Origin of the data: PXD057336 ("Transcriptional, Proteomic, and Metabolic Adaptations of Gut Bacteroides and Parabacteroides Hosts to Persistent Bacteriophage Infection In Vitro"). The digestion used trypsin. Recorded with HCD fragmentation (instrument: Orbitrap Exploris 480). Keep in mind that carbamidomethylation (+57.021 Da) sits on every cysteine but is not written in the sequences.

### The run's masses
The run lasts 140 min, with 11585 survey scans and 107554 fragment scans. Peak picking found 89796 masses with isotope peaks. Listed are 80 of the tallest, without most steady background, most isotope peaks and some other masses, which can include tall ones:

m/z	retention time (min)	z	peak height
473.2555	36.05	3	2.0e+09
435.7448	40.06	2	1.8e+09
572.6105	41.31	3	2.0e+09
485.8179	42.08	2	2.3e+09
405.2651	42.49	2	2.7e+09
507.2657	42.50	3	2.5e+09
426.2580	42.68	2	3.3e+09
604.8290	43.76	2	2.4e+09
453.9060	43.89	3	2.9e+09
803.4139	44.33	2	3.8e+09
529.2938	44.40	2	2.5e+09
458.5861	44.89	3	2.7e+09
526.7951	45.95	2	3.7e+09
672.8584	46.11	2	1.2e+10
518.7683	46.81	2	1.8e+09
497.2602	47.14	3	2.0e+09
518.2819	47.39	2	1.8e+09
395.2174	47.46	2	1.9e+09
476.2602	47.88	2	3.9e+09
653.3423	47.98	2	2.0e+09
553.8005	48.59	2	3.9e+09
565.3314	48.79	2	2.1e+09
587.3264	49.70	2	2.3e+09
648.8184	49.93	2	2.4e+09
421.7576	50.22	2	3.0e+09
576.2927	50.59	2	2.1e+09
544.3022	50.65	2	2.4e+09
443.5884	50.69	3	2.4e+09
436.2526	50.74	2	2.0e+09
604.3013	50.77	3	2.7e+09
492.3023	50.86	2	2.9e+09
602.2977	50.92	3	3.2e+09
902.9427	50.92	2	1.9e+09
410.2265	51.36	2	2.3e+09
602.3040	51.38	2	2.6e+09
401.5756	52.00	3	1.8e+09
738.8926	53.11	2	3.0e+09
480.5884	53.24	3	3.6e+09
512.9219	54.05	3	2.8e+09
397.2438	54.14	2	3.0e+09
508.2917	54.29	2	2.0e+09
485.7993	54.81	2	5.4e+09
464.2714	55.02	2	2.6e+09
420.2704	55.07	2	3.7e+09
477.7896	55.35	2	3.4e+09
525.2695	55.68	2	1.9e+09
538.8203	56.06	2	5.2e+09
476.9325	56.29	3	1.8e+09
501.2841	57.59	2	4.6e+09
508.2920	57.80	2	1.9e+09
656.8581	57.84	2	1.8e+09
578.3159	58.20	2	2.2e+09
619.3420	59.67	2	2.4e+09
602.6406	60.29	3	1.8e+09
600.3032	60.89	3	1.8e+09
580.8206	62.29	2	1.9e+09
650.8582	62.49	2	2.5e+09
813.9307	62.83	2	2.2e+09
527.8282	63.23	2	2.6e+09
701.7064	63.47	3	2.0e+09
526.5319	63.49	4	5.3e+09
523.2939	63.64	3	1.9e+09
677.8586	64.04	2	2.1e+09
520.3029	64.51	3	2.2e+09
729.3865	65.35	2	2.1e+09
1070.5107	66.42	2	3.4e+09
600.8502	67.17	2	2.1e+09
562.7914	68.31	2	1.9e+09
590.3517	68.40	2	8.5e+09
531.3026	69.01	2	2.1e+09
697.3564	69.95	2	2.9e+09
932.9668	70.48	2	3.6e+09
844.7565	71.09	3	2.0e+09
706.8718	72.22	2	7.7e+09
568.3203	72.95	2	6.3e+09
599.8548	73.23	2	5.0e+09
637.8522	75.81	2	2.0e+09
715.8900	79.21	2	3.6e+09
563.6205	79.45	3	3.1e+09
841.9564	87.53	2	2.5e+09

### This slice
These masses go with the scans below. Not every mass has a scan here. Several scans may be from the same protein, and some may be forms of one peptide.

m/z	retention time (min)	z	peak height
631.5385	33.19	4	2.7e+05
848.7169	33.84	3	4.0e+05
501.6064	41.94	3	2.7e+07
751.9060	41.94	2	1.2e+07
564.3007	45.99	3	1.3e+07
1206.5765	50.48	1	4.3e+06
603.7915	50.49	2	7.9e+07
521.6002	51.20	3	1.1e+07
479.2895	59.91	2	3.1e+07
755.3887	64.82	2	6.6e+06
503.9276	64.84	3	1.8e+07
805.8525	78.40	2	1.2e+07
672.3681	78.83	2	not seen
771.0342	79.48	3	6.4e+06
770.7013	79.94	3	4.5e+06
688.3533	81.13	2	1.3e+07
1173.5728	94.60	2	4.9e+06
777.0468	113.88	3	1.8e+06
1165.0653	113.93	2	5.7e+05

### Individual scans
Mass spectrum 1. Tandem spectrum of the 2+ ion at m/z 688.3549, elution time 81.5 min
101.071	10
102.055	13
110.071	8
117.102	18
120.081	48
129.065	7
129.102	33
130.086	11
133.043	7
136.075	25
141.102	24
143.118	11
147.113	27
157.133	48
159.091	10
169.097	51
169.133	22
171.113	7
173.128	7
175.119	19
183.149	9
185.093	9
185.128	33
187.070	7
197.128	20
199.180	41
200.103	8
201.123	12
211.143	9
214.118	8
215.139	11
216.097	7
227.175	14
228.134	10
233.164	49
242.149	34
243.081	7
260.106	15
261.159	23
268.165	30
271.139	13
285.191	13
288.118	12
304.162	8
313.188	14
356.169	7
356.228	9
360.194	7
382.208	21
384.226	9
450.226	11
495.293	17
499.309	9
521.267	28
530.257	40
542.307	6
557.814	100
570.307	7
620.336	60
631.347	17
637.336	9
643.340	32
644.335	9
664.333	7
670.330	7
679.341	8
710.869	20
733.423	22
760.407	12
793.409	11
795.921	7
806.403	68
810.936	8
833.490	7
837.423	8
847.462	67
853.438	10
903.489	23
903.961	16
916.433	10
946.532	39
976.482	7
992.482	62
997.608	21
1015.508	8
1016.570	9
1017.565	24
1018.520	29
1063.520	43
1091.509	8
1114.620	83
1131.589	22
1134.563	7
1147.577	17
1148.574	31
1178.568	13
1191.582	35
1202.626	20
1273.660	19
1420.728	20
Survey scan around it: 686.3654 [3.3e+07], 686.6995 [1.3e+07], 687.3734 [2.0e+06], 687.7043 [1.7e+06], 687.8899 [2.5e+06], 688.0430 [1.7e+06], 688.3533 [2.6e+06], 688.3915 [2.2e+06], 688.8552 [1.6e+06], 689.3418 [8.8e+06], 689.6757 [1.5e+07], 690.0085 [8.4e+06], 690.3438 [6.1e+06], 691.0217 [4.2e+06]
Matched peaks: 175.119 is y1; 304.162 is y2; 530.257 is y4; 643.340 is y5; 806.403 is y6; 992.482 is y7; 1063.520 is y8; 1134.563 is y9; 1191.582 is y10; 185.128 is b2; 242.149 is b3; 313.188 is b4; 384.226 is b5; 570.307 is b6; 157.133 is a2; 285.191 is a4; 356.228 is a5; 542.307 is a6; 679.341 is parent-H2O^2+; 200.103 is internal-GAA; 102.055 is imm. E; 136.075 is imm. Y; 159.091 is imm. W
Peptide matches:
1. ALGAAWYLPEER - firm, 99%
Source protein: ATP-dependent zinc metalloprotease FtsH (ftsH, A0A3E4KSY1, Bacteroides intestinalis)
Probably co-isolated: VCTDAVFAAIDLEKEEGAK (3+, m/z 689.34): 147.113 is y1; 260.106 is b2; 1131.589 is y10; 1202.626 is y11; 1273.660 is y12; 1420.728 is y13

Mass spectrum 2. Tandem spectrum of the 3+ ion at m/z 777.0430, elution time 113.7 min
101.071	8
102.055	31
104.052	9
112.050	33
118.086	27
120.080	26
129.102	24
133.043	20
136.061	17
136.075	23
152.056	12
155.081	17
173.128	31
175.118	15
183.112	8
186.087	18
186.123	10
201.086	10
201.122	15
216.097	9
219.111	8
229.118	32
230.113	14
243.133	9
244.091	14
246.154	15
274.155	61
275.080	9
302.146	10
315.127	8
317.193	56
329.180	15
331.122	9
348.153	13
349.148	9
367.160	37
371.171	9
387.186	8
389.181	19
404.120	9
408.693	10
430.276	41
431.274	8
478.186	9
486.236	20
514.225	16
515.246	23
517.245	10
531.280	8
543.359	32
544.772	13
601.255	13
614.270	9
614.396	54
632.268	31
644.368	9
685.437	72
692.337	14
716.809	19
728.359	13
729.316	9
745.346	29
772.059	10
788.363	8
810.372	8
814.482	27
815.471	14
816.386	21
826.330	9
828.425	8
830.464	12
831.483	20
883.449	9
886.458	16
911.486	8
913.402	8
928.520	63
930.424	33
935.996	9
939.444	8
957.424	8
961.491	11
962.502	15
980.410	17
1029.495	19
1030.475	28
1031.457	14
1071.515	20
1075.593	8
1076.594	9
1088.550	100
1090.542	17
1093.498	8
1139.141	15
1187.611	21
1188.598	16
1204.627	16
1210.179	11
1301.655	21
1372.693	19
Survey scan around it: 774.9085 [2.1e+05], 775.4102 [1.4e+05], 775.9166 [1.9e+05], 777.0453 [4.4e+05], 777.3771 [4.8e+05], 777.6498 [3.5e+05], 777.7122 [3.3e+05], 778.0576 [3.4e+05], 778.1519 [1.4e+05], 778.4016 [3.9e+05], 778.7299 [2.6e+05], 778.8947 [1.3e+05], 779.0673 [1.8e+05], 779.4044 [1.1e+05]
Matched peaks: 175.118 is y1; 246.154 is y2; 317.193 is y3; 430.276 is y4; 543.359 is y5; 614.396 is y6; 685.437 is y7; 814.482 is y8; 928.520 is y9; 1088.550 is y10; 544.772 is y10^2+; 1187.611 is y11; 1301.655 is y12; 1372.693 is y13; 367.160 is b4; 514.225 is b5; 601.255 is b6; 729.316 is b8; 957.424 is b10; 911.486 is y9-NH3; 1071.515 is y10-NH3; 349.148 is b4-H2O; 826.330 is b9-H2O; 216.097 is internal-SGA; 244.091 is internal-GAD; 302.146 is internal-PGF; 315.127 is internal-NEA; 331.122 is internal-SGAD; 389.181 is internal-PGFS; 404.120 is internal-CNE; 101.071 is imm. Q; 102.055 is imm. E; 120.080 is imm. F; 133.043 is imm. C(cam)
Peptide matches:
1. (-17.03)-QTPGFSGADIANVCNEAALIAAR - firm, 99%
Source protein: ATP-dependent zinc metalloprotease FtsH (ftsH, A0A3E4KSY1, Bacteroides intestinalis)

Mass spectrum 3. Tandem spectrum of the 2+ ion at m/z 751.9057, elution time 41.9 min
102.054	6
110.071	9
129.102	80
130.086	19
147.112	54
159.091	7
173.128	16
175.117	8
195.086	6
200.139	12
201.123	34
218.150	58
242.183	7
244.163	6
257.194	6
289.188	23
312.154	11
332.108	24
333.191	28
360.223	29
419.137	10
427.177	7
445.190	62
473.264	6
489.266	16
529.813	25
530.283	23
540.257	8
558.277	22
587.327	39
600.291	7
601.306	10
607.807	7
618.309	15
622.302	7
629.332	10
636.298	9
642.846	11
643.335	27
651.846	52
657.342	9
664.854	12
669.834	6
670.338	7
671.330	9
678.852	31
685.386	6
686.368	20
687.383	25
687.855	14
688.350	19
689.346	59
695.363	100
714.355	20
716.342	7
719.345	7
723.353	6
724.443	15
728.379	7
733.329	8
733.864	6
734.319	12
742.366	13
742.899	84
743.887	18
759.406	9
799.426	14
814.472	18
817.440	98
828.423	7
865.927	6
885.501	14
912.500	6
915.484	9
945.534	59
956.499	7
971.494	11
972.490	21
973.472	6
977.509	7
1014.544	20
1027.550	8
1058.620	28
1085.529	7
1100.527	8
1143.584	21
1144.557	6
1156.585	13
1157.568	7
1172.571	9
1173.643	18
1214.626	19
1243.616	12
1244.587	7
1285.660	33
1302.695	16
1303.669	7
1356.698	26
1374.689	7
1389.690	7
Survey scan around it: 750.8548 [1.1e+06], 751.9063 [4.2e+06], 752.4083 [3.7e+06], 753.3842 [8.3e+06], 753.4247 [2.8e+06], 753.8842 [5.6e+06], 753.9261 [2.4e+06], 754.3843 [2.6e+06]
Matched peaks: 147.112 is y1; 218.150 is y2; 289.188 is y3; 360.223 is y4; 489.266 is y5; 618.309 is y6; 689.346 is y7; 817.440 is y8; 945.534 is y9; 1058.620 is y10; 529.813 is y10^2+; 1173.643 is y11; 587.327 is y11^2+; 1302.695 is y12; 651.846 is y12^2+; 695.363 is y13^2+; 201.123 is b2; 445.190 is b4; 558.277 is b5; 686.368 is b6; 814.472 is b7; 885.501 is b8; 1014.544 is b9; 1143.584 is b10; 1214.626 is b11; 1285.660 is b12; 643.335 is b12^2+; 1356.698 is b13; 678.852 is b13^2+; 129.102 is y1-H2O; 130.086 is y1-NH3; 200.139 is y2-H2O; 600.291 is y6-H2O; 671.330 is y7-H2O; 799.426 is y8-H2O; 642.846 is y12-H2O^2+; 312.154 is b3-H2O; 427.177 is b4-H2O; 670.338 is b13-NH3^2+; 173.128 is a2; 530.283 is a5; 742.899 is parent-H2O^2+; 242.183 is internal-LK; 332.108 is internal-SED; 102.054 is imm. E
Peptide matches:
1. ISEDLKKAEEAAAK - firm, 99%
Source protein: ATP-dependent zinc metalloprotease FtsH (ftsH, A0A3E4KSY1, Bacteroides intestinalis)

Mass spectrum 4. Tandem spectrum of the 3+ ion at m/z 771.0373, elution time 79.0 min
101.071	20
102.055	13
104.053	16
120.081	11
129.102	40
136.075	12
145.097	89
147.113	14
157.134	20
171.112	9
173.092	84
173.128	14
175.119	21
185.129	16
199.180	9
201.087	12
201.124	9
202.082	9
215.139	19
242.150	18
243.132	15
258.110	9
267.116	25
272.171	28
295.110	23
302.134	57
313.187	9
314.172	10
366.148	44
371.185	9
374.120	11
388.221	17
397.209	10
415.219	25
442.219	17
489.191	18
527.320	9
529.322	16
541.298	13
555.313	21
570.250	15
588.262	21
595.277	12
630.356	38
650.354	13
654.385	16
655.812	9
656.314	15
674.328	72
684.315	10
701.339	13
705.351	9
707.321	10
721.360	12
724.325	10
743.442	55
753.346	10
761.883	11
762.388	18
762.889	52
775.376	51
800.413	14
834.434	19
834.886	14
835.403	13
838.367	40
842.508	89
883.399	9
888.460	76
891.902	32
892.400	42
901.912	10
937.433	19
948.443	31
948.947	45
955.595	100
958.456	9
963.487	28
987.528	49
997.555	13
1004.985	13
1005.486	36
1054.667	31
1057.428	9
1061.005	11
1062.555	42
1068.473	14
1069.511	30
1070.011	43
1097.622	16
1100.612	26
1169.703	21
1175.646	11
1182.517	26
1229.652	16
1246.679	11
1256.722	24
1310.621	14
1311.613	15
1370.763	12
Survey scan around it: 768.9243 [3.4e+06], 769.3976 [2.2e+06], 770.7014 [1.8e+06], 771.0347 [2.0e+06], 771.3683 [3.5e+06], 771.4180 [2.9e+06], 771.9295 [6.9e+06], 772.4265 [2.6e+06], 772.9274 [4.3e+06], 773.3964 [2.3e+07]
Matched peaks: 175.119 is y1; 595.277 is y4; 724.325 is y5; 838.367 is y6; 937.433 is y7; 1068.473 is y8; 1182.517 is y9; 1310.621 is y10; 655.812 is y10^2+; 705.351 is y11^2+; 891.902 is y14^2+; 948.443 is y15^2+; 1004.985 is y16^2+; 1069.511 is y17^2+; 173.092 is b2; 302.134 is b3; 415.219 is b4; 397.209 is b4-H2O; 883.399 is b8-H2O; 145.097 is a2; 314.172 is internal-AEL; 374.120 is internal-DEE; 101.071 is imm. Q; 102.055 is imm. E; 104.053 is imm. M; 136.075 is imm. Y; 656.314 is y10^2+ iso1; 892.400 is y14^2+ iso1; 948.947 is y15^2+ iso1; 1005.486 is y16^2+ iso1; 1070.011 is y17^2+ iso1
Peptide matches:
1. TAELIDEEVKNMVNEQYER via the M+1 peak - firm, 99%
Source protein: ATP-dependent zinc metalloprotease FtsH (ftsH, A0A3E4KSY1, Bacteroides intestinalis)

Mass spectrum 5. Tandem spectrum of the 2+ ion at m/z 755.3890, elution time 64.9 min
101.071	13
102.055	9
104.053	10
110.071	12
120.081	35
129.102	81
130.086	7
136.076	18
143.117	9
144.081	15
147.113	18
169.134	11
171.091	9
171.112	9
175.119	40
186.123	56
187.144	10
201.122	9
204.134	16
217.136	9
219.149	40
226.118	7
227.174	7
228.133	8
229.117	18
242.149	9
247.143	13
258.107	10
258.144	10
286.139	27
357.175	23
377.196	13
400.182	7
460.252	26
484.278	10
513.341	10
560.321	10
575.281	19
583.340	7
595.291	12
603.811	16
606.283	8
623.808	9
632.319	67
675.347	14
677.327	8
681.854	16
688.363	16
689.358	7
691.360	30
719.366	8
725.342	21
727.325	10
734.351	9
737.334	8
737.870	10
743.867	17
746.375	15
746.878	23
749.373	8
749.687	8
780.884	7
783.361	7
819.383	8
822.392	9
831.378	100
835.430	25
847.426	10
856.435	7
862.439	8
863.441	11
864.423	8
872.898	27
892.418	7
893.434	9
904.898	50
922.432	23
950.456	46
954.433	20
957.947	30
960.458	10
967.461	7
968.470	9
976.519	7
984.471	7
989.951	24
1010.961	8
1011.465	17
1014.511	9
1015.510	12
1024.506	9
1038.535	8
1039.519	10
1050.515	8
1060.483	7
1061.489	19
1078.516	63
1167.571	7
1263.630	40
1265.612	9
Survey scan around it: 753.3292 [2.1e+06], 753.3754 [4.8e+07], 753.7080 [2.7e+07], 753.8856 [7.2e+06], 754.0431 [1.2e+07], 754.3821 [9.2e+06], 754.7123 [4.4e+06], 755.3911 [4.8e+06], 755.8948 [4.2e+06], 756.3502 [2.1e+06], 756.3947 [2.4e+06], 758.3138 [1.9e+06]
Matched peaks: 175.119 is y1; 460.252 is y4; 575.281 is y5; 688.363 is y6; 835.430 is y7; 950.456 is y8; 1078.516 is y9; 603.811 is y10^2+; 1263.630 is y11; 632.319 is y11^2+; 681.854 is y12^2+; 247.143 is b2; 560.321 is b5; 675.347 is b6; 1050.515 is b9; 1061.489 is y9-NH3; 595.291 is y10-NH3^2+; 623.808 is y11-NH3^2+; 219.149 is a2; 746.375 is parent-H2O^2+; 746.878 is parent-NH3^2+; 286.139 is internal-DAV; 101.071 is imm. Q; 120.081 is imm. F
Peptide matches:
1. FVGKQDFLDAVDR - firm, 99%
Source protein: ATP-dependent zinc metalloprotease FtsH (ftsH, A0A3E4KSY1, Bacteroides intestinalis)

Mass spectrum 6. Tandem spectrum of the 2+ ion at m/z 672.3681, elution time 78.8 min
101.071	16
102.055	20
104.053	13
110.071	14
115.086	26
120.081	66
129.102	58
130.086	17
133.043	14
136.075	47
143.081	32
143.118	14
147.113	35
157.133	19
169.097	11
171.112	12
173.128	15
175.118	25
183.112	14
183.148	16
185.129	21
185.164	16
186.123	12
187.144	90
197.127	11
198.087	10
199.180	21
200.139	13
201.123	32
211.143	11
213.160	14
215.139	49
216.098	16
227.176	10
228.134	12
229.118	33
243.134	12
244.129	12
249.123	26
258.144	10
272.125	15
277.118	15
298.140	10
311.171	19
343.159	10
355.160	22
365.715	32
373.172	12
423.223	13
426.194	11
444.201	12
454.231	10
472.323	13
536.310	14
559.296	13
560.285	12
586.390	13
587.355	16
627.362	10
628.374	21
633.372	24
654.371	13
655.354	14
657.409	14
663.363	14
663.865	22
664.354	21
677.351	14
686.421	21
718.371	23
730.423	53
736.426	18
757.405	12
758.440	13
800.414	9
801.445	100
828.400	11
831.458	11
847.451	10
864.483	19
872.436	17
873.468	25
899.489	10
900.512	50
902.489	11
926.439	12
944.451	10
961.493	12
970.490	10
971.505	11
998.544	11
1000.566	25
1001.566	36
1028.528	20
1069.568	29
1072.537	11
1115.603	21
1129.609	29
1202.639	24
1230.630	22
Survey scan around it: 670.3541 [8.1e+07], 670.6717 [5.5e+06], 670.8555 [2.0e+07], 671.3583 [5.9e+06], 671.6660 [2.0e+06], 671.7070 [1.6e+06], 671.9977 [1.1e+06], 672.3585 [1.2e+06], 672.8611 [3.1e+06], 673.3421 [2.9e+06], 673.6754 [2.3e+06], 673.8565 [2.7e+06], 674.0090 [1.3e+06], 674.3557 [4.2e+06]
Matched peaks: 175.118 is y1; 472.323 is y4; 587.355 is y5; 686.421 is y6; 801.445 is y7; 900.512 is y8; 1001.566 is y9; 1115.603 is y10; 1230.630 is y11; 229.118 is b2; 343.159 is b3; 426.194 is b4-H2O; 201.123 is a2
Peptide matches:
1. IDNTVDVDLLAR - good, 90%
Source protein: ATP-dependent zinc metalloprotease FtsH (ftsH, A0A3E4KSY1, Bacteroides intestinalis)
Probably co-isolated: IQDYHVTSLCAPPTIFR (3+, m/z 673.34): 633.372 is y5; 730.423 is y6; 944.451 is b8; 961.493 is y8

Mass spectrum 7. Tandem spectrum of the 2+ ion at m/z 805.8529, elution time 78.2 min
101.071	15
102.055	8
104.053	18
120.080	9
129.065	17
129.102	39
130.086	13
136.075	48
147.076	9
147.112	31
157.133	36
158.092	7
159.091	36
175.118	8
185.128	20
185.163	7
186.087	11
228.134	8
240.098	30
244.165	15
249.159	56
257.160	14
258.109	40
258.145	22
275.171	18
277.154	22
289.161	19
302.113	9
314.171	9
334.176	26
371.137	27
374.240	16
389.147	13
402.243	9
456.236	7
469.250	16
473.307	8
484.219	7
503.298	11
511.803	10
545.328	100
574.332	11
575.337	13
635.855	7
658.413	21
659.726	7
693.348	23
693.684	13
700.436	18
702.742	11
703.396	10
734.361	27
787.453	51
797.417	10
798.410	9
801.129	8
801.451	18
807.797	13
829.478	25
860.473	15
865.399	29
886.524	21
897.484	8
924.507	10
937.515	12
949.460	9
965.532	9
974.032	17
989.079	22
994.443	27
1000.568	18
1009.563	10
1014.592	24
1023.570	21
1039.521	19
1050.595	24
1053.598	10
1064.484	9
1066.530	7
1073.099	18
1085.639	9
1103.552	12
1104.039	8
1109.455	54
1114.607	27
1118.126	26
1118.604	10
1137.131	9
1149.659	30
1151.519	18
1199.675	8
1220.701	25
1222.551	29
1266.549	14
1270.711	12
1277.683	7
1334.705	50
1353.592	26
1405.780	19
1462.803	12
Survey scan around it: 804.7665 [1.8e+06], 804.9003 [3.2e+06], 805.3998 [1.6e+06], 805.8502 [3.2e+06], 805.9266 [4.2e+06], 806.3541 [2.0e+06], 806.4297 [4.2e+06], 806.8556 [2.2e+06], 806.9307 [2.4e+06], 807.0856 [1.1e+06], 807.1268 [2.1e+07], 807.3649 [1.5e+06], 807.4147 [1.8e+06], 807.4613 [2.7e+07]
Matched peaks: 175.118 is y1; 289.161 is y3; 402.243 is y4; 503.298 is y5; 574.332 is y6; 734.361 is y7; 865.399 is y8; 994.443 is y9; 1109.455 is y10; 1222.551 is y11; 1353.592 is y12; 258.109 is b2; 389.147 is b3; 158.092 is y1-NH3; 240.098 is b2-H2O; 371.137 is b3-H2O; 484.219 is b4-H2O; 102.055 is a1; 228.134 is internal-LGG; 101.071 is imm. Q; 104.053 is imm. M
Peptide matches:
1. EQMLDEMCATLGGR - firm, 99%
Source protein: ATP-dependent zinc metalloprotease FtsH (ftsH, A0A3E4KSY1, Bacteroides intestinalis)
Probably co-isolated: IYGYNNVEIPSTLK (2+, m/z 805.93): 147.112 is y1; 277.154 is b2; 334.176 is b3; 545.328 is y5; 658.413 is y6; 787.453 is y7; 886.524 is y8; 1000.568 is y9; 1114.607 is y10

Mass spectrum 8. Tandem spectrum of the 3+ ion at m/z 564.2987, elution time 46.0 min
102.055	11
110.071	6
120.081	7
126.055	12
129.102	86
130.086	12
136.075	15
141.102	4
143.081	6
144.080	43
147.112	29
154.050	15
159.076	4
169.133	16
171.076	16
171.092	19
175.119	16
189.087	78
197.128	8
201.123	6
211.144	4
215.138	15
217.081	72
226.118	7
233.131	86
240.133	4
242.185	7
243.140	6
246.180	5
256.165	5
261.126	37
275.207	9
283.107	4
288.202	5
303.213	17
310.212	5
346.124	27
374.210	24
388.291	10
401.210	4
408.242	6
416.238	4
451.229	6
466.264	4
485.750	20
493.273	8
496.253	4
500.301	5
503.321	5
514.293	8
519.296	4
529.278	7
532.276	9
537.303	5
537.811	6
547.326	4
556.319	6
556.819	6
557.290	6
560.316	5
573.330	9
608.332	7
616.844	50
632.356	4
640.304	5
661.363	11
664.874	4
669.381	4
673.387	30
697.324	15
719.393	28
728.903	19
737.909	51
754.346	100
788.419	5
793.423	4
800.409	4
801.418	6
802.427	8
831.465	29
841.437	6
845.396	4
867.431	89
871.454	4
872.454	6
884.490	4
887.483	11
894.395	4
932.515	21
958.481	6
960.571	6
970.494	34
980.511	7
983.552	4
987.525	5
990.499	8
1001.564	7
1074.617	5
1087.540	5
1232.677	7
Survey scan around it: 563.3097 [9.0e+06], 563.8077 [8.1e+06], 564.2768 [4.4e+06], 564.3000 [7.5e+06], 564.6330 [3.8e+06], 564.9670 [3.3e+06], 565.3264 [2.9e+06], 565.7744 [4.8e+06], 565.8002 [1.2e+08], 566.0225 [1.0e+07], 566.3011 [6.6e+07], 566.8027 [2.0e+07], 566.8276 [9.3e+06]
Matched peaks: 147.112 is y1; 275.207 is y2; 388.291 is y3; 503.321 is y4; 632.356 is y5; 719.393 is y6; 960.571 is y8; 1074.617 is y9; 537.811 is y9^2+; 573.330 is y10^2+; 1232.677 is y11; 616.844 is y11^2+; 673.387 is y12^2+; 737.909 is y13^2+; 802.427 is y14^2+; 217.081 is b2; 346.124 is b3; 129.102 is y1-H2O; 130.086 is y1-NH3; 608.332 is y11-NH3^2+; 664.874 is y12-NH3^2+; 728.903 is y13-H2O^2+; 793.423 is y14-H2O^2+; 189.087 is a2; 102.055 is imm. E
Peptide matches:
1. SEEISANKISEDLKK - firm, 99%
Source protein: ATP-dependent zinc metalloprotease FtsH (ftsH, A0A3E4KSY1, Bacteroides intestinalis)
Probably co-isolated: M(+15.99)IIGGGSAYSR (2+, m/z 564.28): 175.119 is y1; 261.126 is b2; 374.210 is b3; 496.253 is y4; 640.304 is y6; 697.324 is y7; 754.346 is y8; 867.431 is y9; 980.511 is y10

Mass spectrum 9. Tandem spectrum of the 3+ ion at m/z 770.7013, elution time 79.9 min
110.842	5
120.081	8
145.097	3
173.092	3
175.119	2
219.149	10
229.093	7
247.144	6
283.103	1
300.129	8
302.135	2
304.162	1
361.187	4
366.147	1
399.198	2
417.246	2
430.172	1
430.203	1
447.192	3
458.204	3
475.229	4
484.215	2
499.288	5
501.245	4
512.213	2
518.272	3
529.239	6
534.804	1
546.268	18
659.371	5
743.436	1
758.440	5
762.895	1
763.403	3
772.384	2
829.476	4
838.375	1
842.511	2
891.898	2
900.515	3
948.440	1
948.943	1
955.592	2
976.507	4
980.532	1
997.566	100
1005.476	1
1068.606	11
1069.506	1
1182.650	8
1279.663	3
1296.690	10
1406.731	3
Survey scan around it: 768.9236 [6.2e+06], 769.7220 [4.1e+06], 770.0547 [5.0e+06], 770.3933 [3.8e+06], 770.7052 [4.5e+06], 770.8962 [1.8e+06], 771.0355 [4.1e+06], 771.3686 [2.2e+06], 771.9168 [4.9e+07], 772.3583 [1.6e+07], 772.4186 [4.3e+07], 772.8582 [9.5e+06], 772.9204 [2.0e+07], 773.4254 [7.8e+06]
Matched peaks: 175.119 is y1; 304.162 is y2; 838.375 is y6; 891.898 is y14^2+; 948.440 is y15^2+; 1069.506 is y17^2+; 173.092 is b2; 302.135 is b3; 772.384 is b7; 145.097 is a2; 948.943 is y15^2+ iso1
Peptide matches:
1. TAELIDEEVKNMVNEQYER - good, 90%
Source protein: ATP-dependent zinc metalloprotease FtsH (ftsH, A0A3E4KSY1, Bacteroides intestinalis)

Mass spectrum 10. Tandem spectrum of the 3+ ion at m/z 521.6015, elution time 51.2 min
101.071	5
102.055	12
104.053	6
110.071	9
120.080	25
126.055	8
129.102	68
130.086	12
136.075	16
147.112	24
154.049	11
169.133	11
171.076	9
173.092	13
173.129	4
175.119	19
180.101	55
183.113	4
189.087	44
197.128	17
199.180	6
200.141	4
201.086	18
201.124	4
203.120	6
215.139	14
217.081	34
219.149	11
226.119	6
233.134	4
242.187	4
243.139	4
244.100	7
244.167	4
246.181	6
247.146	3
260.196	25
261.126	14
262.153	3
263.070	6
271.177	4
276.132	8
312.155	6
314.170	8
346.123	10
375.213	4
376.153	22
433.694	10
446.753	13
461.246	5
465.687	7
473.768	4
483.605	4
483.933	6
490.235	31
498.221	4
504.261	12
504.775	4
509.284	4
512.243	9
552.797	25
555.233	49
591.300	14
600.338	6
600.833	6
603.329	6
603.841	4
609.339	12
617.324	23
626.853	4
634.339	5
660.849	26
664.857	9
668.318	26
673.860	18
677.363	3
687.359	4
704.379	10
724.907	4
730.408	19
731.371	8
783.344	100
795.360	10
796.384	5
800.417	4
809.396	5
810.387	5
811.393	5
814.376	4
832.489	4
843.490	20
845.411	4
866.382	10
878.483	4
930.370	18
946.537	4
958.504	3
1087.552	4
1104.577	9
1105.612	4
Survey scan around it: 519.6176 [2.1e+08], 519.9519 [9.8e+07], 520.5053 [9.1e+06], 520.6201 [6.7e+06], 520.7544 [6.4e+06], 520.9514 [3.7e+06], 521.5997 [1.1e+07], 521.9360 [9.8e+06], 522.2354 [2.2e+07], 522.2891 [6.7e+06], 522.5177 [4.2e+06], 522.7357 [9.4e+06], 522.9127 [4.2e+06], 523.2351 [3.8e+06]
Against scan 8, this peptide measures about 128.09 Da lighter. Shared peaks include scan 8's b2, b3 and y1. Moved by the same mass, divided by the ion's charge: scan 8's y3 to 260.196 (y2 here), y5 to 504.261 (y4 here), y6 to 591.300 (y5 here), y8 to 832.489 (y7 here), y9^2+ to 473.768 (y8^2+ here).
Matched peaks: 147.112 is y1; 260.196 is y2; 504.261 is y4; 591.300 is y5; 704.379 is y6; 832.489 is y7; 473.768 is y8^2+; 509.284 is y9^2+; 1104.577 is y10; 552.797 is y10^2+; 609.339 is y11^2+; 673.860 is y12^2+; 217.081 is b2; 346.123 is b3; 129.102 is y1-H2O; 130.086 is y1-NH3; 242.187 is y2-H2O; 687.359 is y6-NH3; 1087.552 is y10-NH3; 600.338 is y11-H2O^2+; 600.833 is y11-NH3^2+; 664.857 is y12-H2O^2+; 189.087 is a2; 102.055 is imm. E
Peptide matches:
1. SEEISANKISEDLK - firm, 99%
Source protein: ATP-dependent zinc metalloprotease FtsH (ftsH, A0A3E4KSY1, Bacteroides intestinalis)
Probably co-isolated: LM(+15.99)DIGCYR (2+, m/z 522.23): 175.119 is y1; 261.126 is b2; 376.153 is b3; 555.233 is y4; 668.318 is y5; 783.344 is y6

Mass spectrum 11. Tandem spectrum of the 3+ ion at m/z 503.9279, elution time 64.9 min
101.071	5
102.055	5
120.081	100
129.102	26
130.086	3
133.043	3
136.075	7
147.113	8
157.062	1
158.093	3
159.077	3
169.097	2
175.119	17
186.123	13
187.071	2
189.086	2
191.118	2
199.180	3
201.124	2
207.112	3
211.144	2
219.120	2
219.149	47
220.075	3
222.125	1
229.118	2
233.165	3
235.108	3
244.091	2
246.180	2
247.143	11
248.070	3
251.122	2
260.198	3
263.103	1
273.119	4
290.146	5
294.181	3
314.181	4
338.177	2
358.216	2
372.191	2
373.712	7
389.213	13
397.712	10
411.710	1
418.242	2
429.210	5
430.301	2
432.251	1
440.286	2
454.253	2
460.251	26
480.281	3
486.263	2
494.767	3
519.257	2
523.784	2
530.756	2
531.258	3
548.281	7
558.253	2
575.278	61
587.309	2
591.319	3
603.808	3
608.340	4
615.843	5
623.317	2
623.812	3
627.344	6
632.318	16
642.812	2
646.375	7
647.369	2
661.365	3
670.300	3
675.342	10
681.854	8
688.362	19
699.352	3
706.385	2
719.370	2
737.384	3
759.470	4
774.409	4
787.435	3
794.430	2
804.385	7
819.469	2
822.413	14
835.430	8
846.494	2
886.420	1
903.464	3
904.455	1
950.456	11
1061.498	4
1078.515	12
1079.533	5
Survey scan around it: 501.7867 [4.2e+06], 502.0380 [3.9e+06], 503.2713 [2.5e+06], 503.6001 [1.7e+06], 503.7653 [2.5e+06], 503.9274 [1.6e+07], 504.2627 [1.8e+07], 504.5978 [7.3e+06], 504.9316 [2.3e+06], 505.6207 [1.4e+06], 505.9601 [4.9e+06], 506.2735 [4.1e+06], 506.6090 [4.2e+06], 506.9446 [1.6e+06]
Same neutral mass as scan 5, in a different charge state and at about the same time. The peaks in common include that scan's y5, y6, y7, y8, y9, y10^2+, y11^2+ and y12^2+.
Matched peaks: 175.119 is y1; 290.146 is y2; 389.213 is y3; 460.251 is y4; 575.278 is y5; 688.362 is y6; 835.430 is y7; 950.456 is y8; 1078.515 is y9; 603.808 is y10^2+; 632.318 is y11^2+; 681.854 is y12^2+; 247.143 is b2; 675.342 is b6; 338.177 is b6^2+; 822.413 is b7; 411.710 is b7^2+; 158.093 is y1-NH3; 273.119 is y2-NH3; 372.191 is y3-NH3; 558.253 is y5-NH3; 1061.498 is y9-NH3; 530.756 is y9-H2O^2+; 623.317 is y11-H2O^2+; 623.812 is y11-NH3^2+; 219.149 is a2; 159.077 is internal-DA-CO; 186.123 is internal-GK; 187.071 is internal-DA; 201.124 is internal-LD-CO; 229.118 is internal-LD; 235.108 is internal-DF-CO; 244.091 is internal-QD; 263.103 is internal-DF; 314.181 is internal-GKQ; 429.210 is internal-GKQD; 519.257 is internal-KQDF; 101.071 is imm. Q; 120.081 is imm. F; 531.258 is y9-H2O^2+ iso1
Peptide matches:
1. FVGKQDFLDAVDR - firm, 99%
Source protein: ATP-dependent zinc metalloprotease FtsH (ftsH, A0A3E4KSY1, Bacteroides intestinalis)
Probably co-isolated: LLRDEFEQSFVK (3+, m/z 504.27): 147.113 is y1; 246.180 is y2; 480.281 is y4; 608.340 is y5; 627.344 is b5; 737.384 is y6; 774.409 is b6

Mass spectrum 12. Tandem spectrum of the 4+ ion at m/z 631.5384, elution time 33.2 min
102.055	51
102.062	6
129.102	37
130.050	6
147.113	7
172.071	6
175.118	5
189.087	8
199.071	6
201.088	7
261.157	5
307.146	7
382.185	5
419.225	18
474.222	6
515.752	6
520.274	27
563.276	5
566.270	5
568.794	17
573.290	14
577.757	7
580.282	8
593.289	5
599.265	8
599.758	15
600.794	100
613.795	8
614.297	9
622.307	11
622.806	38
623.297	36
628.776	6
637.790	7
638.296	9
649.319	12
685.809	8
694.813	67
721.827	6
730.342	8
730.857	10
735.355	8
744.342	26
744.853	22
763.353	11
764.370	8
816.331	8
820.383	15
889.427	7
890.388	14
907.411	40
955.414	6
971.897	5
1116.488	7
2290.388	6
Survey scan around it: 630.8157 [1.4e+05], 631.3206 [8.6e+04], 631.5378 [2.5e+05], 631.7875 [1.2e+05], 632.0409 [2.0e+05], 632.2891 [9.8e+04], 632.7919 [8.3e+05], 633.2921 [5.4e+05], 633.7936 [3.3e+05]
Matched peaks: 147.113 is y1; 419.225 is y4; 520.274 is y5; 649.319 is y6; 763.353 is y7; 382.185 is y7^2+; 820.383 is y8; 907.411 is y9; 474.222 is b4; 573.290 is b5; 515.752 is b9^2+; 580.282 is b10^2+; 637.790 is b11^2+; 694.813 is b12^2+; 744.342 is b13^2+; 129.102 is y1-H2O; 890.388 is y9-NH3; 199.071 is b2-H2O; 628.776 is b11-H2O^2+; 685.809 is b12-H2O^2+; 735.355 is b13-H2O^2+; 189.087 is a2; 102.055 is imm. E; 638.296 is b11^2+ iso1
Peptide matches:
1. SEKEVKAEEEN(+0.98)NVESGNETGNTK - fair, 75%
2. SEKEVKAEEENN(+0.98)VESGNETGNTK - speculative, 25%
Too few site-determining ions to place the modification firmly.
Source protein: ATP-dependent zinc metalloprotease FtsH (ftsH, A0A3E4KSY1, Bacteroides intestinalis)

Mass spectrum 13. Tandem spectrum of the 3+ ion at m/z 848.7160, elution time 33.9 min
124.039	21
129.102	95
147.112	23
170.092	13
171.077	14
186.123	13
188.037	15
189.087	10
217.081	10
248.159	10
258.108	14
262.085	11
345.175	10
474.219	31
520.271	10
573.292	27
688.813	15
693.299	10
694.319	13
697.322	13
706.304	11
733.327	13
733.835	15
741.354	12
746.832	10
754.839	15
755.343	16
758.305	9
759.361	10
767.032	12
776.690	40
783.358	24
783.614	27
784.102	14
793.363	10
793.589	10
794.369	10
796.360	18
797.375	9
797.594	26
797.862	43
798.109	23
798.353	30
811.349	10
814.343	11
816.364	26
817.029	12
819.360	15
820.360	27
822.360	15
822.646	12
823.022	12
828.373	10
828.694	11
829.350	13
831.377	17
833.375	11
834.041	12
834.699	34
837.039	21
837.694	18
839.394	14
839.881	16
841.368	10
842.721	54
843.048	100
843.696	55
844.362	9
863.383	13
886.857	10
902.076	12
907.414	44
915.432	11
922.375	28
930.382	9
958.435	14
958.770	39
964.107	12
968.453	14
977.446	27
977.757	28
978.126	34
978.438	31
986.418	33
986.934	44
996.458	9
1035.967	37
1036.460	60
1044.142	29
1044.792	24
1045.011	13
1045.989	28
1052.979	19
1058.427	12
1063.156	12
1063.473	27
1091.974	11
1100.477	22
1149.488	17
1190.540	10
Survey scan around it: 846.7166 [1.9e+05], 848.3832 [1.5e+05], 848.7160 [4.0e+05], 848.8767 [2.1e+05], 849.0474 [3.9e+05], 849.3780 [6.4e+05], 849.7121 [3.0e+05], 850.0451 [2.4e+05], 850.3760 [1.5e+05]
Matched peaks: 147.112 is y1; 248.159 is y2; 520.271 is y5; 907.414 is y9; 1036.460 is y10; 746.832 is y14^2+; 811.349 is y15^2+; 886.857 is y16^2+; 922.375 is y17^2+; 986.418 is y18^2+; 1035.967 is y19^2+; 1100.477 is y20^2+; 776.690 is y21^3+; 217.081 is b2; 345.175 is b3; 474.219 is b4; 573.292 is b5; 754.839 is b13^2+; 819.360 is b14^2+; 1063.473 is b19^2+; 1091.974 is b20^2+; 129.102 is y1-H2O; 189.087 is a2; 842.721 is parent-H2O^3+; 843.048 is parent-NH3^3+; 755.343 is b13^2+ iso1
Peptide matches:
1. SEKEVKAEEENNVESGNETGNTK with a sodium ion in place of a proton (+21.982 Da) (unlocalised) - good, 90%
Source protein: ATP-dependent zinc metalloprotease FtsH (ftsH, A0A3E4KSY1, Bacteroides intestinalis)

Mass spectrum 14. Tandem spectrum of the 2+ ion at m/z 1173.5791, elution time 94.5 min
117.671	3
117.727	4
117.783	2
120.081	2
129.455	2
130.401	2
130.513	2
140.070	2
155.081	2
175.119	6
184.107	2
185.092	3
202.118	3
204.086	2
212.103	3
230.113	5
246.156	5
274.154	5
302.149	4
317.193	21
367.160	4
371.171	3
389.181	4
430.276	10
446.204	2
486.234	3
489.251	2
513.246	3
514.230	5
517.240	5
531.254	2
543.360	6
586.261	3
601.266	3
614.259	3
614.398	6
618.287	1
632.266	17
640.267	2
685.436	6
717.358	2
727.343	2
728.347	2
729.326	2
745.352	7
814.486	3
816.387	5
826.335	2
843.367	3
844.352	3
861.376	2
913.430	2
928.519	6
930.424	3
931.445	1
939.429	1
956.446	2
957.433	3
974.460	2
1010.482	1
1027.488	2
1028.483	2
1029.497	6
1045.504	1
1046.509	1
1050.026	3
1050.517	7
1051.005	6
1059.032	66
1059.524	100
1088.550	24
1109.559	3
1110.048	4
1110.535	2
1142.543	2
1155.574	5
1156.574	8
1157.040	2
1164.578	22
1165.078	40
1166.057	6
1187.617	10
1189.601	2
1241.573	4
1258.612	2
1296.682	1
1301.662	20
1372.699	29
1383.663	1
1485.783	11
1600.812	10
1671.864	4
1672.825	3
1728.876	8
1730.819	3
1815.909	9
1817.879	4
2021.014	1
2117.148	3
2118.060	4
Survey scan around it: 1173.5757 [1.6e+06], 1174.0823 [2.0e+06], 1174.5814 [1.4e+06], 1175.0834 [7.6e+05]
Against scan 2, the neutral mass is about 17.04 Da heavier. The peaks in common include scan 2's y6, y7, y8, y9, y10, y11, y12 and y13. Moved by the same mass: that scan's b5 to 531.254, b6 to 618.287, b10 to 974.460.
Matched peaks: 175.119 is y1; 246.156 is y2; 317.193 is y3; 430.276 is y4; 543.360 is y5; 614.398 is y6; 685.436 is y7; 814.486 is y8; 928.519 is y9; 1088.550 is y10; 1187.617 is y11; 1301.662 is y12; 1372.699 is y13; 1485.783 is y14; 1600.812 is y15; 1671.864 is y16; 1728.876 is y17; 1815.909 is y18; 1059.032 is y21^2+; 1109.559 is y22^2+; 230.113 is b2; 531.254 is b5; 618.287 is b6; 861.376 is b9; 974.460 is b10; 1045.504 is b11; 1258.612 is b13; 1050.026 is y21-H2O^2+; 1050.517 is y21-NH3^2+; 212.103 is b2-H2O; 367.160 is b4-NH3; 513.246 is b5-H2O; 514.230 is b5-NH3; 601.266 is b6-NH3; 729.326 is b8-NH3; 843.367 is b9-H2O; 844.352 is b9-NH3; 956.446 is b10-H2O; 957.433 is b10-NH3; 1027.488 is b11-H2O; 1241.573 is b13-NH3; 202.118 is a2; 1164.578 is parent-H2O^2+; 1165.078 is parent-NH3^2+; 155.081 is internal-PG; 302.149 is internal-PGF; 389.181 is internal-PGFS; 446.204 is internal-PGFSG; 517.240 is internal-PGFSGA; 120.081 is imm. F; 1046.509 is b11 iso1
Peptide matches:
1. QTPGFSGADIANVCNEAALIAAR - firm, 99%
Source protein: ATP-dependent zinc metalloprotease FtsH (ftsH, A0A3E4KSY1, Bacteroides intestinalis)

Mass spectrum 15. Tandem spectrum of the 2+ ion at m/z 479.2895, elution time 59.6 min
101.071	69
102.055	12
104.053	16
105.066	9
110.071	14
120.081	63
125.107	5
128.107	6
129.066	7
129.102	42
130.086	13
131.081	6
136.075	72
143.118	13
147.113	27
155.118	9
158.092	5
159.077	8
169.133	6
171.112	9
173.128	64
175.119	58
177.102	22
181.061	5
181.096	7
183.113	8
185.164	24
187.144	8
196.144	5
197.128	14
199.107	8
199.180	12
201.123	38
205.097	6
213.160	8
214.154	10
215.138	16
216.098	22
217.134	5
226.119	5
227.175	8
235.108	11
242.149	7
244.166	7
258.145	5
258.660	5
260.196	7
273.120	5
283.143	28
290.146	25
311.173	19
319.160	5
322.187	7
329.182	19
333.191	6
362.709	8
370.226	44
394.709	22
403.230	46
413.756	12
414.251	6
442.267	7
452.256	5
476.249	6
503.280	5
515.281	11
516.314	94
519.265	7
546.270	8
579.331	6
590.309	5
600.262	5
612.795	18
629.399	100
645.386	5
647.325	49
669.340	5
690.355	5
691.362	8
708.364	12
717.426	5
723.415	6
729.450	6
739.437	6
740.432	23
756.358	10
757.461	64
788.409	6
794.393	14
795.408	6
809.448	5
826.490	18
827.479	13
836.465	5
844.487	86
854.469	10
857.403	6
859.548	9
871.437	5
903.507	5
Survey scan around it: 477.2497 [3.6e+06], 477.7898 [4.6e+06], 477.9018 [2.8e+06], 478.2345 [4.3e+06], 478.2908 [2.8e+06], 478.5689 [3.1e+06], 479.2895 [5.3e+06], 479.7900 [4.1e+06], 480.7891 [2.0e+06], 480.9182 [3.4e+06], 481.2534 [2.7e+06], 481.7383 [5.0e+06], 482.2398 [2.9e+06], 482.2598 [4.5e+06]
Matched peaks: 175.119 is y1; 290.146 is y2; 403.230 is y3; 516.314 is y4; 258.660 is y4^2+; 629.399 is y5; 757.461 is y6; 844.487 is y7; 201.123 is b2; 329.182 is b3; 442.267 is b4; 158.092 is y1-NH3; 273.120 is y2-NH3; 740.432 is y6-NH3; 370.226 is y6-H2O^2+; 183.113 is b2-H2O; 311.173 is b3-H2O; 173.128 is a2; 199.180 is internal-LL-CO; 214.154 is internal-QL-CO; 216.098 is internal-SQ; 227.175 is internal-LL; 242.149 is internal-QL; 101.071 is imm. Q
Peptide matches:
1. LSQLLIDR - firm, 99%
Source protein: ATP-dependent zinc metalloprotease FtsH (ftsH, A0A3E4KSY1, Bacteroides intestinalis)

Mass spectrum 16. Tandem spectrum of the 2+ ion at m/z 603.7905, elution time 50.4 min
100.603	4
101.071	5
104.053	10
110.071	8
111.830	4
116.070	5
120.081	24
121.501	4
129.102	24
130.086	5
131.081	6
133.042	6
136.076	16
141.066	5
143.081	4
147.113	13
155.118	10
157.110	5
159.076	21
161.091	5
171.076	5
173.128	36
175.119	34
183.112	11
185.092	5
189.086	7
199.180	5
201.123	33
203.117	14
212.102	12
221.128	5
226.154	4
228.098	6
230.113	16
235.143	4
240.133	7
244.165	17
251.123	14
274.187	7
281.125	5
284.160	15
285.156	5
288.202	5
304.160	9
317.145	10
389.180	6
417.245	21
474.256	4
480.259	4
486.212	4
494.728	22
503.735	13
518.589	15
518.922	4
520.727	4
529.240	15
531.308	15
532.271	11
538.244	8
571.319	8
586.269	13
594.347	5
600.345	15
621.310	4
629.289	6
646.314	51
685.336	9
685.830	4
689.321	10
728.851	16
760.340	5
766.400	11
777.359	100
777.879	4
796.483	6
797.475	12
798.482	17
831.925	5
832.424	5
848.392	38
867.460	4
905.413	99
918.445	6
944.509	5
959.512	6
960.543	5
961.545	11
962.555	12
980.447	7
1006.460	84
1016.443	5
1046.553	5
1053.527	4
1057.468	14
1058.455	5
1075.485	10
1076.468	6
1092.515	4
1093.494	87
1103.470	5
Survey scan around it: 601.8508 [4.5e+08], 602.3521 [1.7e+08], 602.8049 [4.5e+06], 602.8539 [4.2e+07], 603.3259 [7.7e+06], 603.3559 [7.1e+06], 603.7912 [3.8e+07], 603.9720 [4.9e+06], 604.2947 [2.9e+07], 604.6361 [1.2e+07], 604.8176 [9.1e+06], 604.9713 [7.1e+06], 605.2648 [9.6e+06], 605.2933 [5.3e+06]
Matched peaks: 175.119 is y1; 304.160 is y2; 417.245 is y3; 532.271 is y4; 646.314 is y5; 777.359 is y6; 389.180 is y6^2+; 848.392 is y7; 905.413 is y8; 1006.460 is y9; 503.735 is y9^2+; 1093.494 is y10; 201.123 is b2; 157.110 is y1-H2O; 629.289 is y5-NH3; 494.728 is y9-H2O^2+; 1075.485 is y10-H2O; 1076.468 is y10-NH3; 538.244 is y10-H2O^2+; 183.112 is b2-H2O; 284.160 is b3-H2O; 173.128 is a2; 131.081 is internal-TG-CO; 141.066 is internal-TG-H2O; 159.076 is internal-TG; 161.091 is internal-ST-CO; 171.076 is internal-ST-H2O; 189.086 is internal-ST; 212.102 is internal-TGA-H2O; 230.113 is internal-TGA; 317.145 is internal-STGA; 104.053 is imm. M
Peptide matches:
1. ISTGAMNDLER - firm, 99%
Source protein: ATP-dependent zinc metalloprotease FtsH (ftsH, A0A3E4KSY1, Bacteroides intestinalis)

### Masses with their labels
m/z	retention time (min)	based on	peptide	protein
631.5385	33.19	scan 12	SEKEVKAEEEN(+0.98)NVESGNETGNTK (site uncertain)	ftsH
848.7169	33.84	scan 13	SEKEVKAEEENNVESGNETGNTK, carrying a sodium ion in place of a proton (+21.982 Da) at an undetermined site	ftsH
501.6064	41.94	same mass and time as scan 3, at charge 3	ISEDLKKAEEAAAK	ftsH
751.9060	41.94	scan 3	ISEDLKKAEEAAAK	ftsH
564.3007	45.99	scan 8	SEEISANKISEDLKK	ftsH
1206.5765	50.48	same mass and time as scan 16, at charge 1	ISTGAMNDLER	ftsH
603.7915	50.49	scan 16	ISTGAMNDLER	ftsH
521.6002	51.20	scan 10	SEEISANKISEDLK	ftsH
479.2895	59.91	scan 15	LSQLLIDR	ftsH
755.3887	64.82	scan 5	FVGKQDFLDAVDR	ftsH
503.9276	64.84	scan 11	FVGKQDFLDAVDR	ftsH
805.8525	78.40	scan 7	EQMLDEMCATLGGR	ftsH
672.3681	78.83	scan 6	IDNTVDVDLLAR	ftsH
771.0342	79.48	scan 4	TAELIDEEVKNMVNEQYER via the M+1 peak	ftsH
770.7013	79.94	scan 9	TAELIDEEVKNMVNEQYER	ftsH
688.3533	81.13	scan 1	ALGAAWYLPEER	ftsH
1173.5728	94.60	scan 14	QTPGFSGADIANVCNEAALIAAR	ftsH
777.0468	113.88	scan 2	(-17.03)-QTPGFSGADIANVCNEAALIAAR	ftsH
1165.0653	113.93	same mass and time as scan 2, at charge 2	(-17.03)-QTPGFSGADIANVCNEAALIAAR	ftsH

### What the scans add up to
- Scans 1, 2, 3, 4, 5, 6, 7, 8, 9, 10, 11, 12, 13, 14, 15 and 16: 12 peptides of ATP-dependent zinc metalloprotease FtsH (ftsH, A0A3E4KSY1, Bacteroides intestinalis). These scans cover residues 381-415, 420-432, 483-494, 500-513, 523-533, 572-590, 605-612, 633-654 and 659-681 of its 699 residues.